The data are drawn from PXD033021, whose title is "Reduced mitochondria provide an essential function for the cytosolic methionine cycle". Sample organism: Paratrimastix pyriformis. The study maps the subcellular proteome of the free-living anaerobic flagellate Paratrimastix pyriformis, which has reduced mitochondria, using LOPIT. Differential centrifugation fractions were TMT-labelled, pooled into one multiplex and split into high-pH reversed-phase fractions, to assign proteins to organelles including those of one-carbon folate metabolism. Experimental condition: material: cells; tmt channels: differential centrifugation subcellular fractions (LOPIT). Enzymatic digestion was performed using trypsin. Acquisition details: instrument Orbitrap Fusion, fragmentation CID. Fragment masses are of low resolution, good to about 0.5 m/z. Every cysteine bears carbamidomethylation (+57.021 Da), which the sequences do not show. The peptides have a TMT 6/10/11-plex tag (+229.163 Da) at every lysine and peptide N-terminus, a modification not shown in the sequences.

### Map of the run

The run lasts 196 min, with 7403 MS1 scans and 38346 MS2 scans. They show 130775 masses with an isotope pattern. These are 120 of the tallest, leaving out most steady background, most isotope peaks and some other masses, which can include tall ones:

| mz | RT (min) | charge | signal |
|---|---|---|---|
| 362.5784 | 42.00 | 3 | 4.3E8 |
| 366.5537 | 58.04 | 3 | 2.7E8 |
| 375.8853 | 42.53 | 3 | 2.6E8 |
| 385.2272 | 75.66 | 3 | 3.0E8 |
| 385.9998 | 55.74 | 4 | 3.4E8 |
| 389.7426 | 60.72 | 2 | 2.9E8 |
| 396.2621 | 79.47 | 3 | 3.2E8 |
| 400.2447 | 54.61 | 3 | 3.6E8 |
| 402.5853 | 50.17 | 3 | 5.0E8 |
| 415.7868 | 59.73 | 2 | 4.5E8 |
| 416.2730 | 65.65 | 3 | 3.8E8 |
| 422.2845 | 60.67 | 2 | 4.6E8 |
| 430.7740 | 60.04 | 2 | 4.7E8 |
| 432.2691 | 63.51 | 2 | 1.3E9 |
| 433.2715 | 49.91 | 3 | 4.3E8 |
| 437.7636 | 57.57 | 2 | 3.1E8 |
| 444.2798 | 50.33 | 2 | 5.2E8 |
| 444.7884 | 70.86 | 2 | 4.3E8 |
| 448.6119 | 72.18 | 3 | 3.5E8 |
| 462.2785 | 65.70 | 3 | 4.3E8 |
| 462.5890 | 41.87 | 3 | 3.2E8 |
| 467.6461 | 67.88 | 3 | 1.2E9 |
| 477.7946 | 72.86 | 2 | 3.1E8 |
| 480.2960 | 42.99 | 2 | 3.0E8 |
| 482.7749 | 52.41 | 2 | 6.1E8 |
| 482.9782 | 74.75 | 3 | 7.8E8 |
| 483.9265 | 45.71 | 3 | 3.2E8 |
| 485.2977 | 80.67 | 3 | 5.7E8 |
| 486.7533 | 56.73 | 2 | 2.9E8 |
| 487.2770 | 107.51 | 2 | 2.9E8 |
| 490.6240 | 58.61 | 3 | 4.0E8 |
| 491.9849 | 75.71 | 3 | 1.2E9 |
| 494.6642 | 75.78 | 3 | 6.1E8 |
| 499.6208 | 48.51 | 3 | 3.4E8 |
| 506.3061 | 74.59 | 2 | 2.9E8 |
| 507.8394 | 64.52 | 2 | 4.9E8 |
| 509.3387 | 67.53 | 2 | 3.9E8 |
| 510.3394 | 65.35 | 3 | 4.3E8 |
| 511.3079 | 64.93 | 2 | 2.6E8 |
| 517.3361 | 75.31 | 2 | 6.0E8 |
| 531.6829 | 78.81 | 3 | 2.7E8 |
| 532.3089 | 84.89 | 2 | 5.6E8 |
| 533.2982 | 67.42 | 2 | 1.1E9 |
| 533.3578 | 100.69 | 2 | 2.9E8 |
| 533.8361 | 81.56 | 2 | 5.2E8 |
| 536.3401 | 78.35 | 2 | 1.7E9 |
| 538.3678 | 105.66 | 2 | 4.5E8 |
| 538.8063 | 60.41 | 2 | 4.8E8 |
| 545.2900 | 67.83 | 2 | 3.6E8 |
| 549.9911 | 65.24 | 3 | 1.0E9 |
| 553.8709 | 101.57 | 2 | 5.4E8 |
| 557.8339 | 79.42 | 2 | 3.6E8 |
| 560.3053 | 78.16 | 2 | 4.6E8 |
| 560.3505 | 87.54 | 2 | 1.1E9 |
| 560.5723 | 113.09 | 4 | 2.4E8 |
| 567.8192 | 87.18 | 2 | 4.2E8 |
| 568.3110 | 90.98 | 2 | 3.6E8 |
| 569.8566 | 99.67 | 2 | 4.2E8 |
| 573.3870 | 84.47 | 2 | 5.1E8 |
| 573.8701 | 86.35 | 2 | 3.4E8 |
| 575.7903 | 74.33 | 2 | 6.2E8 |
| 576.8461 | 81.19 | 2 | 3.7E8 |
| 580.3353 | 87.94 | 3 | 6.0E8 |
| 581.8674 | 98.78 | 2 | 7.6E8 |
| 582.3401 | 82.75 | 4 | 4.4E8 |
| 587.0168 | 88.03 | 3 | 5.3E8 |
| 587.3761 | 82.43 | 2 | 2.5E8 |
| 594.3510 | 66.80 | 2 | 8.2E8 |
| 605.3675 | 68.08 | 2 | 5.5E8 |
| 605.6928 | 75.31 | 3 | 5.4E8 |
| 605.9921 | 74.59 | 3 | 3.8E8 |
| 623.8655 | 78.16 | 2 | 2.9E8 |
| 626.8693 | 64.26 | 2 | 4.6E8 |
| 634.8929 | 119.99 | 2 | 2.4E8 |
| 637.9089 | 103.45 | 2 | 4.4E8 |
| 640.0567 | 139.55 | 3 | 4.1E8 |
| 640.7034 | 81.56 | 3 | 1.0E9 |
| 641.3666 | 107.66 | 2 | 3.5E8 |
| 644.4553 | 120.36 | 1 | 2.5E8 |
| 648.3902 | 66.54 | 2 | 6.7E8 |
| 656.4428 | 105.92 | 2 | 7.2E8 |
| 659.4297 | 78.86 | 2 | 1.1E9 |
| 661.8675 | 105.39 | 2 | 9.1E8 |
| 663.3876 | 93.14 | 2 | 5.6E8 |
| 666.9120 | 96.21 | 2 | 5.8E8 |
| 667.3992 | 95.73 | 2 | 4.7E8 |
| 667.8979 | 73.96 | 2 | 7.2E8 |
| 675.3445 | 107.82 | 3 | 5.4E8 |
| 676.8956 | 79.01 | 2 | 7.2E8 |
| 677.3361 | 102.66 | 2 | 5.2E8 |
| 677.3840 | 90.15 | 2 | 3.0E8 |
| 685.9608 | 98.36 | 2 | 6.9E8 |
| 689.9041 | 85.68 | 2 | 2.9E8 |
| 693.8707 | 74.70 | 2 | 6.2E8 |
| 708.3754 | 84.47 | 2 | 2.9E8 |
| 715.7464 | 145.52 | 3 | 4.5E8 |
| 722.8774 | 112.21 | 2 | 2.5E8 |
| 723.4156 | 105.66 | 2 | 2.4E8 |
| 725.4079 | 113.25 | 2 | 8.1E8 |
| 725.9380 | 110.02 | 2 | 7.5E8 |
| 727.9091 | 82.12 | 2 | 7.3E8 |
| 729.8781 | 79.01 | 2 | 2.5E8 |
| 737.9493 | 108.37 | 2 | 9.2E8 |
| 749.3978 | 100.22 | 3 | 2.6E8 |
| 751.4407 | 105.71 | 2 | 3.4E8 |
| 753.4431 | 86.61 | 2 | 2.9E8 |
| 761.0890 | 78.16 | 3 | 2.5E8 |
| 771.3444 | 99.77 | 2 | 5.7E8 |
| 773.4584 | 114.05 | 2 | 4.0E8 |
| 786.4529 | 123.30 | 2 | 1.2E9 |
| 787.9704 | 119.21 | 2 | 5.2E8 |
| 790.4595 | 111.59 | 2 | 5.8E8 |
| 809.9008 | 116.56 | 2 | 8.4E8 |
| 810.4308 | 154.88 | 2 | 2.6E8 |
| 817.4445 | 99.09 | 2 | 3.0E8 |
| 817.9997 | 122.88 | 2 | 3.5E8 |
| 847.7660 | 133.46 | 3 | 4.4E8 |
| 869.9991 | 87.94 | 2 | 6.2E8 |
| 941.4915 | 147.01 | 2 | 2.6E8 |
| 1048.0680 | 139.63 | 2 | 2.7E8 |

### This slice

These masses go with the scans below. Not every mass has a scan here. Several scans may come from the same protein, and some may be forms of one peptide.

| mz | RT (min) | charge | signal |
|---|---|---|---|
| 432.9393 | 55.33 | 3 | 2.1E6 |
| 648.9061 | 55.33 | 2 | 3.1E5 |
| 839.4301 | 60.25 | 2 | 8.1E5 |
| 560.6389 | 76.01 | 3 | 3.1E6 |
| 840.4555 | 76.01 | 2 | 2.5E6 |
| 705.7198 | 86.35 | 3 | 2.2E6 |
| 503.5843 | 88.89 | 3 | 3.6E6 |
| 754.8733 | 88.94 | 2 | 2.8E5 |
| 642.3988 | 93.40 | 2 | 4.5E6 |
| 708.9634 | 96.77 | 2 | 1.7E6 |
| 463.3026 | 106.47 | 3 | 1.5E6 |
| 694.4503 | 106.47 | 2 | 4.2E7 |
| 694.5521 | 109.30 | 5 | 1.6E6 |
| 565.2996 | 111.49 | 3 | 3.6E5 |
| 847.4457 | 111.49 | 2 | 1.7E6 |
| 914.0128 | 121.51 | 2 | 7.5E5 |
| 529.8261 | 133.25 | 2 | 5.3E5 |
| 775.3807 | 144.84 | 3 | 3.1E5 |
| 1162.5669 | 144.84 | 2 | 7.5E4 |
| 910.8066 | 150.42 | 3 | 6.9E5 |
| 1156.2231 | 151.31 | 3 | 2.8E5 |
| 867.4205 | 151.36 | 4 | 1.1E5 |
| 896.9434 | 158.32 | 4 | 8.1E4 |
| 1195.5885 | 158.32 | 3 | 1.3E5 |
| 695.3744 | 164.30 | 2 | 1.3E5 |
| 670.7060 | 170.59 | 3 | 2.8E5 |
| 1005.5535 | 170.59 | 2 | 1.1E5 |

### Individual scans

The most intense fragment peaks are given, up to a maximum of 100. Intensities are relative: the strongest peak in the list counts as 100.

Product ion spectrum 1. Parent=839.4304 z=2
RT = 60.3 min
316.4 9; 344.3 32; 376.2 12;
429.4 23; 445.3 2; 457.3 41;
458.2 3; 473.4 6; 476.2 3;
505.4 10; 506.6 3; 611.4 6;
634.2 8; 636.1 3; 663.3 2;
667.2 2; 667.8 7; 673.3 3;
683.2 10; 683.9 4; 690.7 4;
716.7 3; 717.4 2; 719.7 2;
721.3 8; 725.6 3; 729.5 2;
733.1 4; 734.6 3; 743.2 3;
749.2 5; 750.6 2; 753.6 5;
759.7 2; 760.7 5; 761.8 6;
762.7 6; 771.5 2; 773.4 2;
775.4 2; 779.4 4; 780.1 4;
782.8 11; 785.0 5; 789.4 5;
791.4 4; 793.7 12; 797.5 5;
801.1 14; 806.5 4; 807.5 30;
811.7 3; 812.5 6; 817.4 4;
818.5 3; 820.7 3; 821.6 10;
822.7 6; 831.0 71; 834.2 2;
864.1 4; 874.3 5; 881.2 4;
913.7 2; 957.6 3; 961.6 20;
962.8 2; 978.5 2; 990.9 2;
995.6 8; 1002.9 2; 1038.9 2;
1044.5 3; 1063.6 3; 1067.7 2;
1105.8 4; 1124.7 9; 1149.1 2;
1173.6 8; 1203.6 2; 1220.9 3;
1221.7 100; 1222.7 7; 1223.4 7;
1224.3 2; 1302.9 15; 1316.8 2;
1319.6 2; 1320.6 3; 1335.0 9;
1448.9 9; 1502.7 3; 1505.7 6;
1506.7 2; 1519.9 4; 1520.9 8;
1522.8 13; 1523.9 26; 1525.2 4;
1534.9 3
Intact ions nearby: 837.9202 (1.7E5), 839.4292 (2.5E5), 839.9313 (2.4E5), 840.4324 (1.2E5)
Sequence: NLPENCSEEK
Est. probability: 99%
From: RRM domain-containing protein (PAPYR_10497, A0ABQ8U5T6)
Peaks accounted for:
376.2,y1
505.4,y2
634.2,y3
721.3,y4
995.6,y6
1124.7,y7
1221.7,y8
1335.0,y9
344.3,b1
457.3,b2
683.2,b4
797.5,b5
957.6,b6
1044.5,b7
1173.6,b8
1302.9,b9
978.5,y6-17
1203.6,y8-18
1316.8,y9-18
316.4,a1
429.4,a2
458.2,b2 iso1
506.6,y2 iso1
1222.7,y8 iso1

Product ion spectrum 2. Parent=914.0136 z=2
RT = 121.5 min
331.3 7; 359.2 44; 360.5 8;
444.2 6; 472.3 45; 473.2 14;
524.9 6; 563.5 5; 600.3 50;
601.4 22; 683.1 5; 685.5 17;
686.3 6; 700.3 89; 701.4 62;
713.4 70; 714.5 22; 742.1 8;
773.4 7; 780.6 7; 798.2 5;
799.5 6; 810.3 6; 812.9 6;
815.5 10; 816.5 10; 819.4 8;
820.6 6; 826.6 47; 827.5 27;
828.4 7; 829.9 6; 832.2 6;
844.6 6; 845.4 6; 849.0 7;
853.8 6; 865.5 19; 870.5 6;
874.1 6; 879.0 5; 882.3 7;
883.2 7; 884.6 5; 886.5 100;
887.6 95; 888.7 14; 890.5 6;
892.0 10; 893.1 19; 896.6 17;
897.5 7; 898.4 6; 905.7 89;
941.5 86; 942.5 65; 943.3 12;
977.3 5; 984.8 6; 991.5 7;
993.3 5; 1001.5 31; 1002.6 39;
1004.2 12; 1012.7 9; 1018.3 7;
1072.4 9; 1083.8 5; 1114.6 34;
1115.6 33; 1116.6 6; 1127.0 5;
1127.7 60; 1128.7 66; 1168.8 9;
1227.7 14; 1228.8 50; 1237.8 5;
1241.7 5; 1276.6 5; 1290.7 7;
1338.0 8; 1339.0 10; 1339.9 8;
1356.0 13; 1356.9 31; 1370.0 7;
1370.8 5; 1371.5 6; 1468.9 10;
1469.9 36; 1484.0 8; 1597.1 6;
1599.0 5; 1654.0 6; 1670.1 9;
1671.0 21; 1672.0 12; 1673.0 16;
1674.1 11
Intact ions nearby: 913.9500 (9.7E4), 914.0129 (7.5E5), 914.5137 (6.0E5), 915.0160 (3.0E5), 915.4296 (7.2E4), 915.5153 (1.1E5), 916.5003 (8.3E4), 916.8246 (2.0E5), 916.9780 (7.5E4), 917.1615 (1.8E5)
Sequence: EIQLIDADNQILGR
Est. probability: 99%
From: Uncharacterized protein (PAPYR_5842, A0ABQ8UM70)
Peaks accounted for:
700.3,y6
815.5,y7
886.5,y8
1001.5,y9
1114.6,y10
1227.7,y11
1468.9,y13
359.2,b1
472.3,b2
600.3,b3
713.4,b4
826.6,b5
941.5,b6
1012.7,b7
1127.7,b8
1241.7,b9
331.3,a1
685.5,a4
473.2,b2 iso1
601.4,b3 iso1
714.5,b4 iso1
827.5,b5 iso1
942.5,b6 iso1

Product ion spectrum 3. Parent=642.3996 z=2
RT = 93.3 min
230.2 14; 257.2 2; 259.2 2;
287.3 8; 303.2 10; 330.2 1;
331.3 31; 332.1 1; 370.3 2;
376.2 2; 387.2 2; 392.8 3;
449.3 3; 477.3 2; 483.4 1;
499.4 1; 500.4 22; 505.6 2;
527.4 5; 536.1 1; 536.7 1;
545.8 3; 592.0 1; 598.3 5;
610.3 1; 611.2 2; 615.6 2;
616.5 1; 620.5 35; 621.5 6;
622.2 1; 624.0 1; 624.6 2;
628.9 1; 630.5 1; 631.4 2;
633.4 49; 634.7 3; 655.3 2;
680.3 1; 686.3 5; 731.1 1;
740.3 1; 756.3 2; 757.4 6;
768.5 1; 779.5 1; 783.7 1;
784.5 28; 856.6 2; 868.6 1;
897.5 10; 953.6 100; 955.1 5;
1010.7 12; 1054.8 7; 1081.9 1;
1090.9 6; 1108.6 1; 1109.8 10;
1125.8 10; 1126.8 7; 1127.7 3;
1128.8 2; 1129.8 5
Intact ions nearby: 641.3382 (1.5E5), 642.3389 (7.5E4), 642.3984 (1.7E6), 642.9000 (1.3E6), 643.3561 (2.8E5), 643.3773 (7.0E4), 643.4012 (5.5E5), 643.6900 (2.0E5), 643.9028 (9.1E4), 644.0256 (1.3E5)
Sequence: TPVAGELLVR
Est. probability: 99%
From: Uncharacterized protein (PAPYR_162, A0ABQ8UV12)
Peaks accounted for:
500.4,y4
686.3,y6
757.4,y7
856.6,y8
953.6,y9
331.3,b1
527.4,b3
598.3,b4
655.3,b5
784.5,b6
897.5,b7
1010.7,b8
1109.8,b9
303.2,a1
633.4,precursor-18(2+)

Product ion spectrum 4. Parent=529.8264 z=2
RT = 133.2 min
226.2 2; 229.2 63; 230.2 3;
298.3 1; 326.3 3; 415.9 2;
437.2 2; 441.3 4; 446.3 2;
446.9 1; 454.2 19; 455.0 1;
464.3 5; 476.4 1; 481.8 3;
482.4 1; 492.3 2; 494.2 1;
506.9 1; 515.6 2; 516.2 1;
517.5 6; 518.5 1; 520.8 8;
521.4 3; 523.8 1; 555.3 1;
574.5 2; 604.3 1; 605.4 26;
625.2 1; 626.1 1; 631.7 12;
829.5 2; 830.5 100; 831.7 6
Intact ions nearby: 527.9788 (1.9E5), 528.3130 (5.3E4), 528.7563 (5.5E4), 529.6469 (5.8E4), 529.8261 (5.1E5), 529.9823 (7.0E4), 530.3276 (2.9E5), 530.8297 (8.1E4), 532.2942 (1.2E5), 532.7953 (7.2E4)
Sequence: VYIPQPL
Est. probability: 85%
Other possibilities: something unlisted (confidence 15%)
From: Uncharacterized protein (PAPYR_5842, A0ABQ8UM70)
Peaks accounted for:
229.2,y2
454.2,y4
605.4,b3
830.5,b5
437.2,y4-17
464.3,a2
520.8,precursor-18(2+)
455.0,y4 iso1
831.7,b5 iso1

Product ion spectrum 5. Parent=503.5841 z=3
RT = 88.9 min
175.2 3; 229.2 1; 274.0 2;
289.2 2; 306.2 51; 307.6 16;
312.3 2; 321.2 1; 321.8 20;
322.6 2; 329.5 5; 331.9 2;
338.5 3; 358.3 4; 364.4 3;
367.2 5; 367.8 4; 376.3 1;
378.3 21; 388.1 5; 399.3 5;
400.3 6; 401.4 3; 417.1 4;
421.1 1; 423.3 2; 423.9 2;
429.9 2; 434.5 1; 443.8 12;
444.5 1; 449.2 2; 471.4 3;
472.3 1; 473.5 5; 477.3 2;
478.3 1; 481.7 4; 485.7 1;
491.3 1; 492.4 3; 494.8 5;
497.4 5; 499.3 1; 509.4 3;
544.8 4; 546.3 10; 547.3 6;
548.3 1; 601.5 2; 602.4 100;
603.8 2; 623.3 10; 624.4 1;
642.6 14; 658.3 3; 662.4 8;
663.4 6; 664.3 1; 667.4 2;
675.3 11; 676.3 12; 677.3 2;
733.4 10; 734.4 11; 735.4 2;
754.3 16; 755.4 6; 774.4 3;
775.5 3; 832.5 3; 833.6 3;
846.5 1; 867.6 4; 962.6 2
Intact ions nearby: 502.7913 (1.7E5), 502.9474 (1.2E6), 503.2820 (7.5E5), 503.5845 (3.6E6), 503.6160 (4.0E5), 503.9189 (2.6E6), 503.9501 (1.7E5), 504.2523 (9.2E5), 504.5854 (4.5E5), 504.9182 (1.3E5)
Sequence: QFHIMMADMR
Est. probability: 99%
From: Ribosome assembly factor mrt4 (PAPYR_3132, A0ABQ8UUV4)
Peaks accounted for:
175.2,y1
306.2,y2
623.3,y5
754.3,y6
358.3,b1
321.8,b3(2+)
443.8,b5(2+)
509.4,b6(2+)
544.8,b7(2+)
602.4,b8(2+)

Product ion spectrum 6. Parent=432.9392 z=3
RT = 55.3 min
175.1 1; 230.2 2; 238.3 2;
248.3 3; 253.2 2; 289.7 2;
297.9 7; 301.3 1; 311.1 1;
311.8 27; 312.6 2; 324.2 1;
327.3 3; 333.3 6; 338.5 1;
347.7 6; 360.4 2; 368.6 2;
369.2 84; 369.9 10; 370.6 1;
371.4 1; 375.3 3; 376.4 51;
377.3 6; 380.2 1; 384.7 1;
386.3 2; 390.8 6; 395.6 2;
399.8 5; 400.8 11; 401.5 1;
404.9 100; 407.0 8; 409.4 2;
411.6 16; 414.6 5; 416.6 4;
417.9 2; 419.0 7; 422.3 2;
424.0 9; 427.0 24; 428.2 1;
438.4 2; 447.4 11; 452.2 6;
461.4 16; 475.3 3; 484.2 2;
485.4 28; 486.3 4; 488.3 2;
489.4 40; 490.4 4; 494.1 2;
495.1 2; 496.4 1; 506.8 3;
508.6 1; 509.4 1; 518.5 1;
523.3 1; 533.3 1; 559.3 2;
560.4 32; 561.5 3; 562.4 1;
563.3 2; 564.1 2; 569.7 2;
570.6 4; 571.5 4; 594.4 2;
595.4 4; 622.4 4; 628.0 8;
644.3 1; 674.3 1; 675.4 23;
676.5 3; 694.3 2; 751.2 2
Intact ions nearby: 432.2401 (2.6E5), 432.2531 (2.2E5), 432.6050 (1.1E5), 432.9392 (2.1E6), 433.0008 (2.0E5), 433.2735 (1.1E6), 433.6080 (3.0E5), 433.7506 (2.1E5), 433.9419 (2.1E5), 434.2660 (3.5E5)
Sequence: AIAHDAIK
Est. probability: 95%
From: Protein HGH1 homolog (PAPYR_3998, A0ABQ8UNR0)
Peaks accounted for:
376.4,y1
489.4,y2
560.4,y3
675.4,y4
407.0,y5(2+)
485.4,b3
622.4,b4
311.8,b4(2+)
369.2,b5(2+)
404.9,b6(2+)
461.4,b7(2+)
427.0,precursor-18(3+)
377.3,y1 iso1
486.3,b3 iso1
490.4,y2 iso1
561.5,y3 iso1
676.5,y4 iso1

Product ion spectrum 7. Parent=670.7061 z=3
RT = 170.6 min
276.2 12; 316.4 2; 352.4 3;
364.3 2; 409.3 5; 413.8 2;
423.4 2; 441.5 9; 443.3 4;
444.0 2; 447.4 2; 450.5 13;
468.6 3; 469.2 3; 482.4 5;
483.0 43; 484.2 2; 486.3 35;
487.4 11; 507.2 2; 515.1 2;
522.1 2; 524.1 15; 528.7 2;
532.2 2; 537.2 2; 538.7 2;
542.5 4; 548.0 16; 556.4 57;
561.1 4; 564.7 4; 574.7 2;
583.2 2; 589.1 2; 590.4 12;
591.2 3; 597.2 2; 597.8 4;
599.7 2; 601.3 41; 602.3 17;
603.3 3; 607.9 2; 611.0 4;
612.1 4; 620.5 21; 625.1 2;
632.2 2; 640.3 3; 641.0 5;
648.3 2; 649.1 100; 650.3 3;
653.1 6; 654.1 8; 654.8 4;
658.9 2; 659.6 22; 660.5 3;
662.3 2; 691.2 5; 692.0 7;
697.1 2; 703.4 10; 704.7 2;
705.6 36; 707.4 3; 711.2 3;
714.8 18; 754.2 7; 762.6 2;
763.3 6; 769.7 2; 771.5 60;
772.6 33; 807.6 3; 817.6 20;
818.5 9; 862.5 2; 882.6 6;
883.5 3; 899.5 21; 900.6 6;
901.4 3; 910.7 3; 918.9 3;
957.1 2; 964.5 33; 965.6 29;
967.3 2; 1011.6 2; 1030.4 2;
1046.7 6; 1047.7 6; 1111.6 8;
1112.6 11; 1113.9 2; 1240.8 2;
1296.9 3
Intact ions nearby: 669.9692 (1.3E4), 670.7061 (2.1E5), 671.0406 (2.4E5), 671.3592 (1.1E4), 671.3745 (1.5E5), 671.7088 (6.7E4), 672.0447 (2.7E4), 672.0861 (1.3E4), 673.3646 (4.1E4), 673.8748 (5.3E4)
Sequence: NVFLNFFQGIDPTLR
Est. probability: 99%
From: Uncharacterized protein (PAPYR_5842, A0ABQ8UM70)
Peaks accounted for:
486.3,y4
601.3,y5
771.5,y7
899.5,y8
450.5,y8(2+)
1046.7,y9
524.1,y9(2+)
443.3,b2
590.4,b3
703.4,b4
817.6,b5
964.5,b6
483.0,b6(2+)
1111.6,b7
556.4,b7(2+)
620.5,b8(2+)
649.1,b9(2+)
705.6,b10(2+)
469.2,y4-17
441.5,y8-18(2+)
487.4,y4 iso1
602.3,y5 iso1
772.6,y7 iso1
818.5,b5 iso1
900.6,y8 iso1

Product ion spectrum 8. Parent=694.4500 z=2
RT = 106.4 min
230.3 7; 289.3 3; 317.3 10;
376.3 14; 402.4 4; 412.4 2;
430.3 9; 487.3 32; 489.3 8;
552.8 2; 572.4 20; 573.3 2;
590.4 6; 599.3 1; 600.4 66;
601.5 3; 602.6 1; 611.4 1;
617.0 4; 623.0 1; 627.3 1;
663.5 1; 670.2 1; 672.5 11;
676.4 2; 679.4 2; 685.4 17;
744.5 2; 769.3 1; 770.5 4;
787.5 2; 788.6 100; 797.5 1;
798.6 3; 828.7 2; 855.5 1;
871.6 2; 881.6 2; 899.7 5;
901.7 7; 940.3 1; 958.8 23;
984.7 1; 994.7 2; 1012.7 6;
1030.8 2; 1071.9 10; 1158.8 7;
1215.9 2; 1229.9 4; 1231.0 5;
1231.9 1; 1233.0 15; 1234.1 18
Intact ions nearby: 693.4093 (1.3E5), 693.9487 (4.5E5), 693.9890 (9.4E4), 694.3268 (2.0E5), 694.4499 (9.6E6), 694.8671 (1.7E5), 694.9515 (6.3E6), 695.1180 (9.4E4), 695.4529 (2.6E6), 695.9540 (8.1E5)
Sequence: SLGLPTTLK
Est. probability: 99%
From: Ribosome assembly factor mrt4 (PAPYR_3132, A0ABQ8UUV4)
Peaks accounted for:
376.3,y1
489.3,y2
590.4,y3
788.6,y5
901.7,y6
958.8,y7
1071.9,y8
317.3,b1
430.3,b2
487.3,b3
600.4,b4
798.6,b6
899.7,b7
1012.7,b8
994.7,b8-18
289.3,a1
402.4,a2
572.4,y3-18 or a4
685.4,precursor-18(2+)
601.5,b4 iso1

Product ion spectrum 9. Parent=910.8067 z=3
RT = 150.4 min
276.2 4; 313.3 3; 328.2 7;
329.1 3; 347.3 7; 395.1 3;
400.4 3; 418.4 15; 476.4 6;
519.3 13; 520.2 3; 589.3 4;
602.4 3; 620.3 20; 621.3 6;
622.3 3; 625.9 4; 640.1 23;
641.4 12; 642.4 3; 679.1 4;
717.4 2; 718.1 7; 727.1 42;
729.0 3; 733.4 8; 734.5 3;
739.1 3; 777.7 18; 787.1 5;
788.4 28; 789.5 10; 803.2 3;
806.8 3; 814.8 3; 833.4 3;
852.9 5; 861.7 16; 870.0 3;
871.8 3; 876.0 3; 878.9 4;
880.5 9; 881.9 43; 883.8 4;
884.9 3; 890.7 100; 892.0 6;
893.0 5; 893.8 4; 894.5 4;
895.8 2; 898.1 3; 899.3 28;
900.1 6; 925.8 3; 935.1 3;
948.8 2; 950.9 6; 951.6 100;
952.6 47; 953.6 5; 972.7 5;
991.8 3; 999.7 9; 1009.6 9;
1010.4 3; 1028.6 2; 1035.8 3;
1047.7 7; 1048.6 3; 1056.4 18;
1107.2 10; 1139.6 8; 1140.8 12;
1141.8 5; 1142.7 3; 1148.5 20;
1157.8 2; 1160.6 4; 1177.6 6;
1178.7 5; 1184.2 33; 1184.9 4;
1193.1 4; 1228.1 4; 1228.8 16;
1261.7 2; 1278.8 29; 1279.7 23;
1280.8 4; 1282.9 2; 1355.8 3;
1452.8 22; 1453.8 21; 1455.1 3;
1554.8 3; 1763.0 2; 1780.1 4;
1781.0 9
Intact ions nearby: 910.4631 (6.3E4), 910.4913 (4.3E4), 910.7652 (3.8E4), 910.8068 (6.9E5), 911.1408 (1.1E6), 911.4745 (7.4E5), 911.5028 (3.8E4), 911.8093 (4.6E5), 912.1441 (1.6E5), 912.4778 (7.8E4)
Sequence: AVLQFYPETPSQMEFLTTAATR
Est. probability: 99%
From: Williams-beuren syndrome critical region protein (PAPYR_8298, A0ABQ8UDF0)
Peaks accounted for:
276.2,y2
347.3,y3
418.4,y4
519.3,y5
620.3,y6
733.4,y7
880.5,y8
1009.6,y9
1140.8,y10
1355.8,y12
1452.8,y13
727.1,y13(2+)
777.7,y14(2+)
1780.1,y16
890.7,y16(2+)
641.4,b4
788.4,b5
951.6,b6
1177.6,b8
640.1,b9(2+)
861.7,b13(2+)
999.7,b15(2+)
1056.4,b16(2+)
602.4,y6-18
1160.6,b8-17
1261.7,b9-17
1148.5,b18-18(2+)
881.9,y16-18(2+) or y16-17(2+)
1278.8,b9 or b21(2+)
520.2,y5 iso1
621.3,y6 iso1
642.4,b4 iso1
734.5,y7 iso1
789.5,b5 iso1
952.6,b6 iso1
1010.4,y9 iso1
1141.8,y10 iso1
1178.7,b8 iso1
1453.8,y13 iso1

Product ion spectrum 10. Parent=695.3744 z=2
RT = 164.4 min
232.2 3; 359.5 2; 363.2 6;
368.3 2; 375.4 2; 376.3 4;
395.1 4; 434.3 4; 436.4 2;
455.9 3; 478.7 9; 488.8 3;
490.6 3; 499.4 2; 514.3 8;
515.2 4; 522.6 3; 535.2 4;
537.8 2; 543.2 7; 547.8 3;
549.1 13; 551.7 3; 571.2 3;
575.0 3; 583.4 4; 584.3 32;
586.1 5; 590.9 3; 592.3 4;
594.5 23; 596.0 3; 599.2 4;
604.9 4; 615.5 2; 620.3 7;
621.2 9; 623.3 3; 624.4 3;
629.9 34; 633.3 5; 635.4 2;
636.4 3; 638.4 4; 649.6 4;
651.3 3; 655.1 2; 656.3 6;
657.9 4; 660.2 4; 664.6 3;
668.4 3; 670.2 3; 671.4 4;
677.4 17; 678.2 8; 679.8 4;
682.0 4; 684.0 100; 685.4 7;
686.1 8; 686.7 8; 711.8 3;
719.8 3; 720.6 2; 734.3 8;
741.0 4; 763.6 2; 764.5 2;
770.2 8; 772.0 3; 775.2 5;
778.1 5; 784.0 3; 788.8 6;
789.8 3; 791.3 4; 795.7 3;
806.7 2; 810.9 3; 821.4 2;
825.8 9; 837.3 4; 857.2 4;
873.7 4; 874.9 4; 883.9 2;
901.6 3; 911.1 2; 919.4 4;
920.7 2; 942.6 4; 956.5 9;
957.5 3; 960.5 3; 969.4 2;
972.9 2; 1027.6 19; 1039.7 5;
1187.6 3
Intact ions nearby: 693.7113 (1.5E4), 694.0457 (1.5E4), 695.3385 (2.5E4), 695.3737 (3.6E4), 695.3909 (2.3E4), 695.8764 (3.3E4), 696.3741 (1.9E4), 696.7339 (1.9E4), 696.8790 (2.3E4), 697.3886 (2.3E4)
Sequence: not identified

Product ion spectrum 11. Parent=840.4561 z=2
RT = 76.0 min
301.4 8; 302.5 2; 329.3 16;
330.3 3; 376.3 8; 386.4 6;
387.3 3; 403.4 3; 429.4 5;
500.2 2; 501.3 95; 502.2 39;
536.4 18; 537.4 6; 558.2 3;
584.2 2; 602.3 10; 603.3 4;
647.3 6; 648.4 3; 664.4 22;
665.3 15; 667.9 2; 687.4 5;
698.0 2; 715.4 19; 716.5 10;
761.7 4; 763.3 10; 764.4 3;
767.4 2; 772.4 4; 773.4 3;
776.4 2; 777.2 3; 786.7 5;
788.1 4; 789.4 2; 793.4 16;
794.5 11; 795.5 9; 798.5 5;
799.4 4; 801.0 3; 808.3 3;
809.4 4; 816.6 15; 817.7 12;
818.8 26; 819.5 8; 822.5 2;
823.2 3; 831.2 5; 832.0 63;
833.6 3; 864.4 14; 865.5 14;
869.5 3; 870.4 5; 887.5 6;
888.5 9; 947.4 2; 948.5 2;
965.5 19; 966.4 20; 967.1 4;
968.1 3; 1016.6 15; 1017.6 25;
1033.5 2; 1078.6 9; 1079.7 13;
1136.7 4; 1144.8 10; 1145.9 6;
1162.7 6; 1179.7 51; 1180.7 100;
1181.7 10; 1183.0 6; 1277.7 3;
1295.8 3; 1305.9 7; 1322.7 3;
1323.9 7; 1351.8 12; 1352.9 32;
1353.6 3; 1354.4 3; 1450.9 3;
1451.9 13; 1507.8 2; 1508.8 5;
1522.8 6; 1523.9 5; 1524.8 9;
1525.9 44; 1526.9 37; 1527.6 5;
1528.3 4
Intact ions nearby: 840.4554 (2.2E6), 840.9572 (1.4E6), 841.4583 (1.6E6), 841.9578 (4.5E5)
Sequence: VGDTLTAEQCK
Est. probability: 99%
From: Ribosome assembly factor mrt4 (PAPYR_3132, A0ABQ8UUV4)
Peaks accounted for:
376.3,y1
536.4,y2
664.4,y3
793.4,y4
864.4,y5
965.5,y6
1078.6,y7
1179.7,y8
1351.8,y10
329.3,b1
386.4,b2
501.3,b3
602.3,b4
715.4,b5
816.6,b6
887.5,b7
1016.6,b8
776.4,y4-17
1277.7,y9-17
798.5,b6-18
869.5,b7-18
301.4,a1
687.4,a5
502.2,b3 iso1
537.4,y2 iso1
603.3,b4 iso1
716.5,b5 iso1
794.5,y4 iso1

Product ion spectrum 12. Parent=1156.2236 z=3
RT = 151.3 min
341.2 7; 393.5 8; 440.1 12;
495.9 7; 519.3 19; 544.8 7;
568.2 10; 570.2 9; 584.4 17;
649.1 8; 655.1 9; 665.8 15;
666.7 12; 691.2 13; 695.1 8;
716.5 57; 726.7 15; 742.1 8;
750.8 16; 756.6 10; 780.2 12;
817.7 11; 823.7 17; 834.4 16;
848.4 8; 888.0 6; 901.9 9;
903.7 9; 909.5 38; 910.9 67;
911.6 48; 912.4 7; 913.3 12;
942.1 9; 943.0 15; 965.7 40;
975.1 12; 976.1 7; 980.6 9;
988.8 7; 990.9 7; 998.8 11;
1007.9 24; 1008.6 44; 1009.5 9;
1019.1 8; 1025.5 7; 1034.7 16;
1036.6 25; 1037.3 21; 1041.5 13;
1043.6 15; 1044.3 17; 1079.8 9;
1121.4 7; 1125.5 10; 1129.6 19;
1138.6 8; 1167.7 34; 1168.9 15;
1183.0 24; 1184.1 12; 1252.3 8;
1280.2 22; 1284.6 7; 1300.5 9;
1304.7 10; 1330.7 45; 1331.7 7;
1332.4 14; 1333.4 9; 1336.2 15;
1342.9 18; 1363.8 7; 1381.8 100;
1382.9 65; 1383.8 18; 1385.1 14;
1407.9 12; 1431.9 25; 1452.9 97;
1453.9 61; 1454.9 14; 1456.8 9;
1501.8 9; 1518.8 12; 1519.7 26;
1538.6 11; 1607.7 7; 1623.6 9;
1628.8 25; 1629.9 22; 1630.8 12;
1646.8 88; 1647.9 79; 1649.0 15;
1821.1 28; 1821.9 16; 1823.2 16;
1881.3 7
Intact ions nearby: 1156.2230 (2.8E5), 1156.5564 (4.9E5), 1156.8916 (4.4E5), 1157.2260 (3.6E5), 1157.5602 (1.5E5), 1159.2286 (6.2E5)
Sequence: LTETCMAMYTSQPTGIAPEFVEFNSGSLR
Est. probability: 99%
From: alpha-1,2-Mannosidase (PAPYR_5169, A0ABQ8UKF1)
Peaks accounted for:
519.3,y5
909.5,y8
1008.6,y9
1284.6,y11
1381.8,y12
1452.9,y13
1821.1,y17
910.9,y17(2+)
975.1,y18(2+)
834.4,b5
965.7,b6
1036.6,b7
1167.7,b8
1330.7,b9
1431.9,b10
716.5,b10(2+)
1518.8,b11
1043.6,b17(2+)
1138.6,y10-17
1363.8,y12-18
1628.8,b12-18
1034.7,b17-18(2+)
1646.8,b12 or b28(2+)
1009.5,y9 iso1
1331.7,b9 iso1
1382.9,y12 iso1
1453.9,y13 iso1
1629.9,b12-18 iso1
1821.9,y17 iso1

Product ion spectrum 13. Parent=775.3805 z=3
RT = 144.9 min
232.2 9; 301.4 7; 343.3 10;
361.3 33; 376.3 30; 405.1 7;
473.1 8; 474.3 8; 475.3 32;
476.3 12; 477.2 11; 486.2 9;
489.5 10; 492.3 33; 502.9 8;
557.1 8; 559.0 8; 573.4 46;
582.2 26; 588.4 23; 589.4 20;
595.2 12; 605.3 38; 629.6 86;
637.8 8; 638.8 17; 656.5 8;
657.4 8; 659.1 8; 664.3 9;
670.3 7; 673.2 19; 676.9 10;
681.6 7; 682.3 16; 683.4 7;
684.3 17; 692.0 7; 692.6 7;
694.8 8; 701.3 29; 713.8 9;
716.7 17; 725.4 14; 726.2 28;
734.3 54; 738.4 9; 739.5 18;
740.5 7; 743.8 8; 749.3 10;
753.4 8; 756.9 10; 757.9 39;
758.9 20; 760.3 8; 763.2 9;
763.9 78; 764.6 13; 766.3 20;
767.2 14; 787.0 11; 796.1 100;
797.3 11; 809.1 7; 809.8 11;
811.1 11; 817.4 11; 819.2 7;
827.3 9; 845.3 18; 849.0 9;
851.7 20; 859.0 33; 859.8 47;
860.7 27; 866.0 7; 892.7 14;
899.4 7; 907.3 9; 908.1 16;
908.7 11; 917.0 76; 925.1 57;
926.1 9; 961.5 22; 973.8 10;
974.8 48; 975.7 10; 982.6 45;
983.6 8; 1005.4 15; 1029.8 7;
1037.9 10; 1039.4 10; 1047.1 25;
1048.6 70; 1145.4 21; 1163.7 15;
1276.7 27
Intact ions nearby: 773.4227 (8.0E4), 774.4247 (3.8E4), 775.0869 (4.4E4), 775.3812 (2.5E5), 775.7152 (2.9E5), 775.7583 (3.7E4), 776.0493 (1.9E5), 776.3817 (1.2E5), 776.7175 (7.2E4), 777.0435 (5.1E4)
Sequence: AFFSYCGTISNLELMEGR
Est. probability: 99%
From: RRM domain-containing protein (PAPYR_870, A0ABQ8UV02)
Peaks accounted for:
232.2,y2
361.3,y3
492.3,y4
605.3,y5
734.3,y6
961.5,y8
1048.6,y9
301.4,b1
1163.7,b8
1276.7,b9
638.8,b9(2+)
739.5,b11(2+)
796.1,b12(2+)
917.0,b14(2+)
982.6,b15(2+)
1047.1,b16(2+)
474.3,y4-18
787.0,b12-18(2+)
908.1,b14-18(2+)
682.3,b10(2+) or b4

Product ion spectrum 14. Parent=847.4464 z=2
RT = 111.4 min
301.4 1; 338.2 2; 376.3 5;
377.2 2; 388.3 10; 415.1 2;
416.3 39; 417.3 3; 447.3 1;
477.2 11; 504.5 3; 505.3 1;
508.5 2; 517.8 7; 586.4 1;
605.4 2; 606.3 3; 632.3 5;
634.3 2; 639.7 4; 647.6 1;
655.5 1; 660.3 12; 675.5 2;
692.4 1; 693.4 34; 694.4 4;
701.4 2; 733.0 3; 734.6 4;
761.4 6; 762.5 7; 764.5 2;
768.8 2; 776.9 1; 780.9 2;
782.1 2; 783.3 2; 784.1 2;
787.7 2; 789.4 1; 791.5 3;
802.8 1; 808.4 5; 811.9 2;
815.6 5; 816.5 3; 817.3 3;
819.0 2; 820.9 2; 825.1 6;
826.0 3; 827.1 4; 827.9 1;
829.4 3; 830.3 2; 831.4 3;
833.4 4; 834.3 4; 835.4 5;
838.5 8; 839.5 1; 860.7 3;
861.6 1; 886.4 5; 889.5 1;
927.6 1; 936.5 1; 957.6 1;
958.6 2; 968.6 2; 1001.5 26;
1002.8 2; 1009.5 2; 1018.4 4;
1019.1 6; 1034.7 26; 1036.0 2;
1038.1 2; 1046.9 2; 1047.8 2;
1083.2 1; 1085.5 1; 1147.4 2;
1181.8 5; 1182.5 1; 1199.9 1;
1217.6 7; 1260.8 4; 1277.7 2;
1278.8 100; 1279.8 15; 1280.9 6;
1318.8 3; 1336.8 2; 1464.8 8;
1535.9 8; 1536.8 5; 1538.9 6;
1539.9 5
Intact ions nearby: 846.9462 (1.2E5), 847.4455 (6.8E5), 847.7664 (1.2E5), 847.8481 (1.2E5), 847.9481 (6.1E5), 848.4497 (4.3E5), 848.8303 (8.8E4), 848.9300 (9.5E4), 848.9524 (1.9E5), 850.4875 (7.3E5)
Sequence: WPFPEDSETK
Est. probability: 99%
From: Uncharacterized protein (PAPYR_5842, A0ABQ8UM70)
Peaks accounted for:
376.3,y1
477.2,y2
606.3,y3
693.4,y4
808.4,y5
1034.7,y7
517.8,y7(2+)
1181.8,y8
1278.8,y9
416.3,b1
660.3,b3
886.4,b5
1001.5,b6
1217.6,b8
1318.8,b9
675.5,y4-18
791.5,y5-17
388.3,a1
632.3,a3
838.5,precursor-18(2+)
377.2,y1 iso1
417.3,b1 iso1
694.4,y4 iso1
1279.8,y9 iso1

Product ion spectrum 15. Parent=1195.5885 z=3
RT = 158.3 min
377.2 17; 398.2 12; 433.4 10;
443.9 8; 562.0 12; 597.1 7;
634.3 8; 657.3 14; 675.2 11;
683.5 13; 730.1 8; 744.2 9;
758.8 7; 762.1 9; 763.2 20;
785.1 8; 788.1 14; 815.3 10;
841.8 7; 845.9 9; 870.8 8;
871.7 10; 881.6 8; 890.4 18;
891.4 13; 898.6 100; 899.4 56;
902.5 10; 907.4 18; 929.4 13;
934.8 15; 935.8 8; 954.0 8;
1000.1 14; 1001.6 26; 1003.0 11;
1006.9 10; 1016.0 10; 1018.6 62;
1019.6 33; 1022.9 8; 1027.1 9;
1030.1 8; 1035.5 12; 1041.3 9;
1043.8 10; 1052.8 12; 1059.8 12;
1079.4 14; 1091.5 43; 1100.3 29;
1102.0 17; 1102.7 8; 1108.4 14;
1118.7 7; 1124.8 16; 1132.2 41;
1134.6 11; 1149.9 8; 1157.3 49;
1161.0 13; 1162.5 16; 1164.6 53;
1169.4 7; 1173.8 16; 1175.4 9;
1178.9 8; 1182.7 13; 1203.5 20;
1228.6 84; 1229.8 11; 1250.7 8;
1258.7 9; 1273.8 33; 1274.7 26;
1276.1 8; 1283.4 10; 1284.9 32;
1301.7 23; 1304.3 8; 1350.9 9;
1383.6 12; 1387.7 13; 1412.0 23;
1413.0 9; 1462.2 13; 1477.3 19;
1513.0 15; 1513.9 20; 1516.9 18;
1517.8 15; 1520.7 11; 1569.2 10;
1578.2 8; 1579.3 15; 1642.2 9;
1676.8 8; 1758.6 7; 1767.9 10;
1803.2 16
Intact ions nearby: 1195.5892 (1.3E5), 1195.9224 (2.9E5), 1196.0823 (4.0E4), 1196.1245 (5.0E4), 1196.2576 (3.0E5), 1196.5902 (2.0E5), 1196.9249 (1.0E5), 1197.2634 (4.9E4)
Sequence: PALTASGAPGEMVTDEELAEIAAIQQEAEEER
Est. probability: 90%
From: Protein HGH1 homolog (PAPYR_3998, A0ABQ8UNR0)
Peaks accounted for:
433.4,y3
890.4,y7
1018.6,y8
1273.8,y11
758.8,y13(2+)
683.5,b5
898.6,b8
1052.8,b10
1412.0,b13
1513.0,b14
1000.1,b18(2+)
1100.3,b20(2+)
1001.6,y8-17
934.8,b17-18(2+)
899.4,b8 iso1
1019.6,y8 iso1
1274.7,y11 iso1
1413.0,b13 iso1

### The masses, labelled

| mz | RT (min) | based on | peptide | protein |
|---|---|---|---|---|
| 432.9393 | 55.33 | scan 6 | AIAHDAIK | Protein HGH1 homolog (A0ABQ8UNR0) |
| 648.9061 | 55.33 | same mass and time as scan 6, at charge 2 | AIAHDAIK | Protein HGH1 homolog (A0ABQ8UNR0) |
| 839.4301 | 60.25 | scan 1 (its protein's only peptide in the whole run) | NLPENCSEEK | RRM domain-containing protein (A0ABQ8U5T6) (rests on one peptide) |
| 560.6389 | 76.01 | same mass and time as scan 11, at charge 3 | VGDTLTAEQCK | Ribosome assembly factor mrt4 (A0ABQ8UUV4) |
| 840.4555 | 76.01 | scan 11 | VGDTLTAEQCK | Ribosome assembly factor mrt4 (A0ABQ8UUV4) |
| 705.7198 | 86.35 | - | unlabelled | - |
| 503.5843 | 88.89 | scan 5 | QFHIMMADMR | Ribosome assembly factor mrt4 (A0ABQ8UUV4) |
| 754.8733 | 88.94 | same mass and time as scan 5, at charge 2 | QFHIMMADMR | Ribosome assembly factor mrt4 (A0ABQ8UUV4) |
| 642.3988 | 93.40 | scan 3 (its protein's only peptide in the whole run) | TPVAGELLVR | Uncharacterized protein (A0ABQ8UV12) (rests on one peptide) |
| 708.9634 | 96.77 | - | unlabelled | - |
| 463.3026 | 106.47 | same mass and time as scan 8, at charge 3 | SLGLPTTLK | Ribosome assembly factor mrt4 (A0ABQ8UUV4) |
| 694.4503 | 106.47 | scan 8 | SLGLPTTLK | Ribosome assembly factor mrt4 (A0ABQ8UUV4) |
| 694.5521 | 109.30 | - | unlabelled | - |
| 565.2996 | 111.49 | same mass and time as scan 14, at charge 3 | WPFPEDSETK | Uncharacterized protein (A0ABQ8UM70) |
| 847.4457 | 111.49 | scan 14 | WPFPEDSETK | Uncharacterized protein (A0ABQ8UM70) |
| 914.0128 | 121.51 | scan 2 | EIQLIDADNQILGR | Uncharacterized protein (A0ABQ8UM70) |
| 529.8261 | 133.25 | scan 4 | VYIPQPL | Uncharacterized protein (A0ABQ8UM70) |
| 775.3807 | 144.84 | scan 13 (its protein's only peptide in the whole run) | AFFSYCGTISNLELMEGR | RRM domain-containing protein (A0ABQ8UV02) (rests on one peptide) |
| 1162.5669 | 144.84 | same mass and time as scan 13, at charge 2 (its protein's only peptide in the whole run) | AFFSYCGTISNLELMEGR | RRM domain-containing protein (A0ABQ8UV02) (rests on one peptide) |
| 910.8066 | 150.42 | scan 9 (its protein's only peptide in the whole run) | AVLQFYPETPSQMEFLTTAATR | Williams-beuren syndrome critical region protein (A0ABQ8UDF0) (rests on one peptide) |
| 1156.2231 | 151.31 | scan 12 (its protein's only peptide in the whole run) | LTETCMAMYTSQPTGIAPEFVEFNSGSLR | alpha-1,2-Mannosidase (A0ABQ8UKF1) (rests on one peptide) |
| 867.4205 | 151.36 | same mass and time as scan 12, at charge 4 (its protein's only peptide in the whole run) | LTETCMAMYTSQPTGIAPEFVEFNSGSLR | alpha-1,2-Mannosidase (A0ABQ8UKF1) (rests on one peptide) |
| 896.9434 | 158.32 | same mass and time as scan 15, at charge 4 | PALTASGAPGEMVTDEELAEIAAIQQEAEEER | Protein HGH1 homolog (A0ABQ8UNR0) |
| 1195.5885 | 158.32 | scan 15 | PALTASGAPGEMVTDEELAEIAAIQQEAEEER | Protein HGH1 homolog (A0ABQ8UNR0) |
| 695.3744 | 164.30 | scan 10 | unlabelled | - |
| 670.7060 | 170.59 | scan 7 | NVFLNFFQGIDPTLR | Uncharacterized protein (A0ABQ8UM70) |
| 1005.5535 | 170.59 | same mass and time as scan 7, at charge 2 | NVFLNFFQGIDPTLR | Uncharacterized protein (A0ABQ8UM70) |

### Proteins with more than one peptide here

- Scans 2, 4, 7 and 14: 4 peptides of Uncharacterized protein (PAPYR_5842, A0ABQ8UM70). These scans cover residues 14-28, 93-109 and 702-715 of its 717 residues.
- Scans 5, 8 and 11: 3 peptides of Ribosome assembly factor mrt4 (PAPYR_3132, A0ABQ8UUV4). These scans cover residues 168-176, 191-201 and 205-214 of its 251 residues.
- Scans 6 and 15: 2 peptides of Protein HGH1 homolog (PAPYR_3998, A0ABQ8UNR0). These scans cover residues 61-68 and 464-495 of its 621 residues.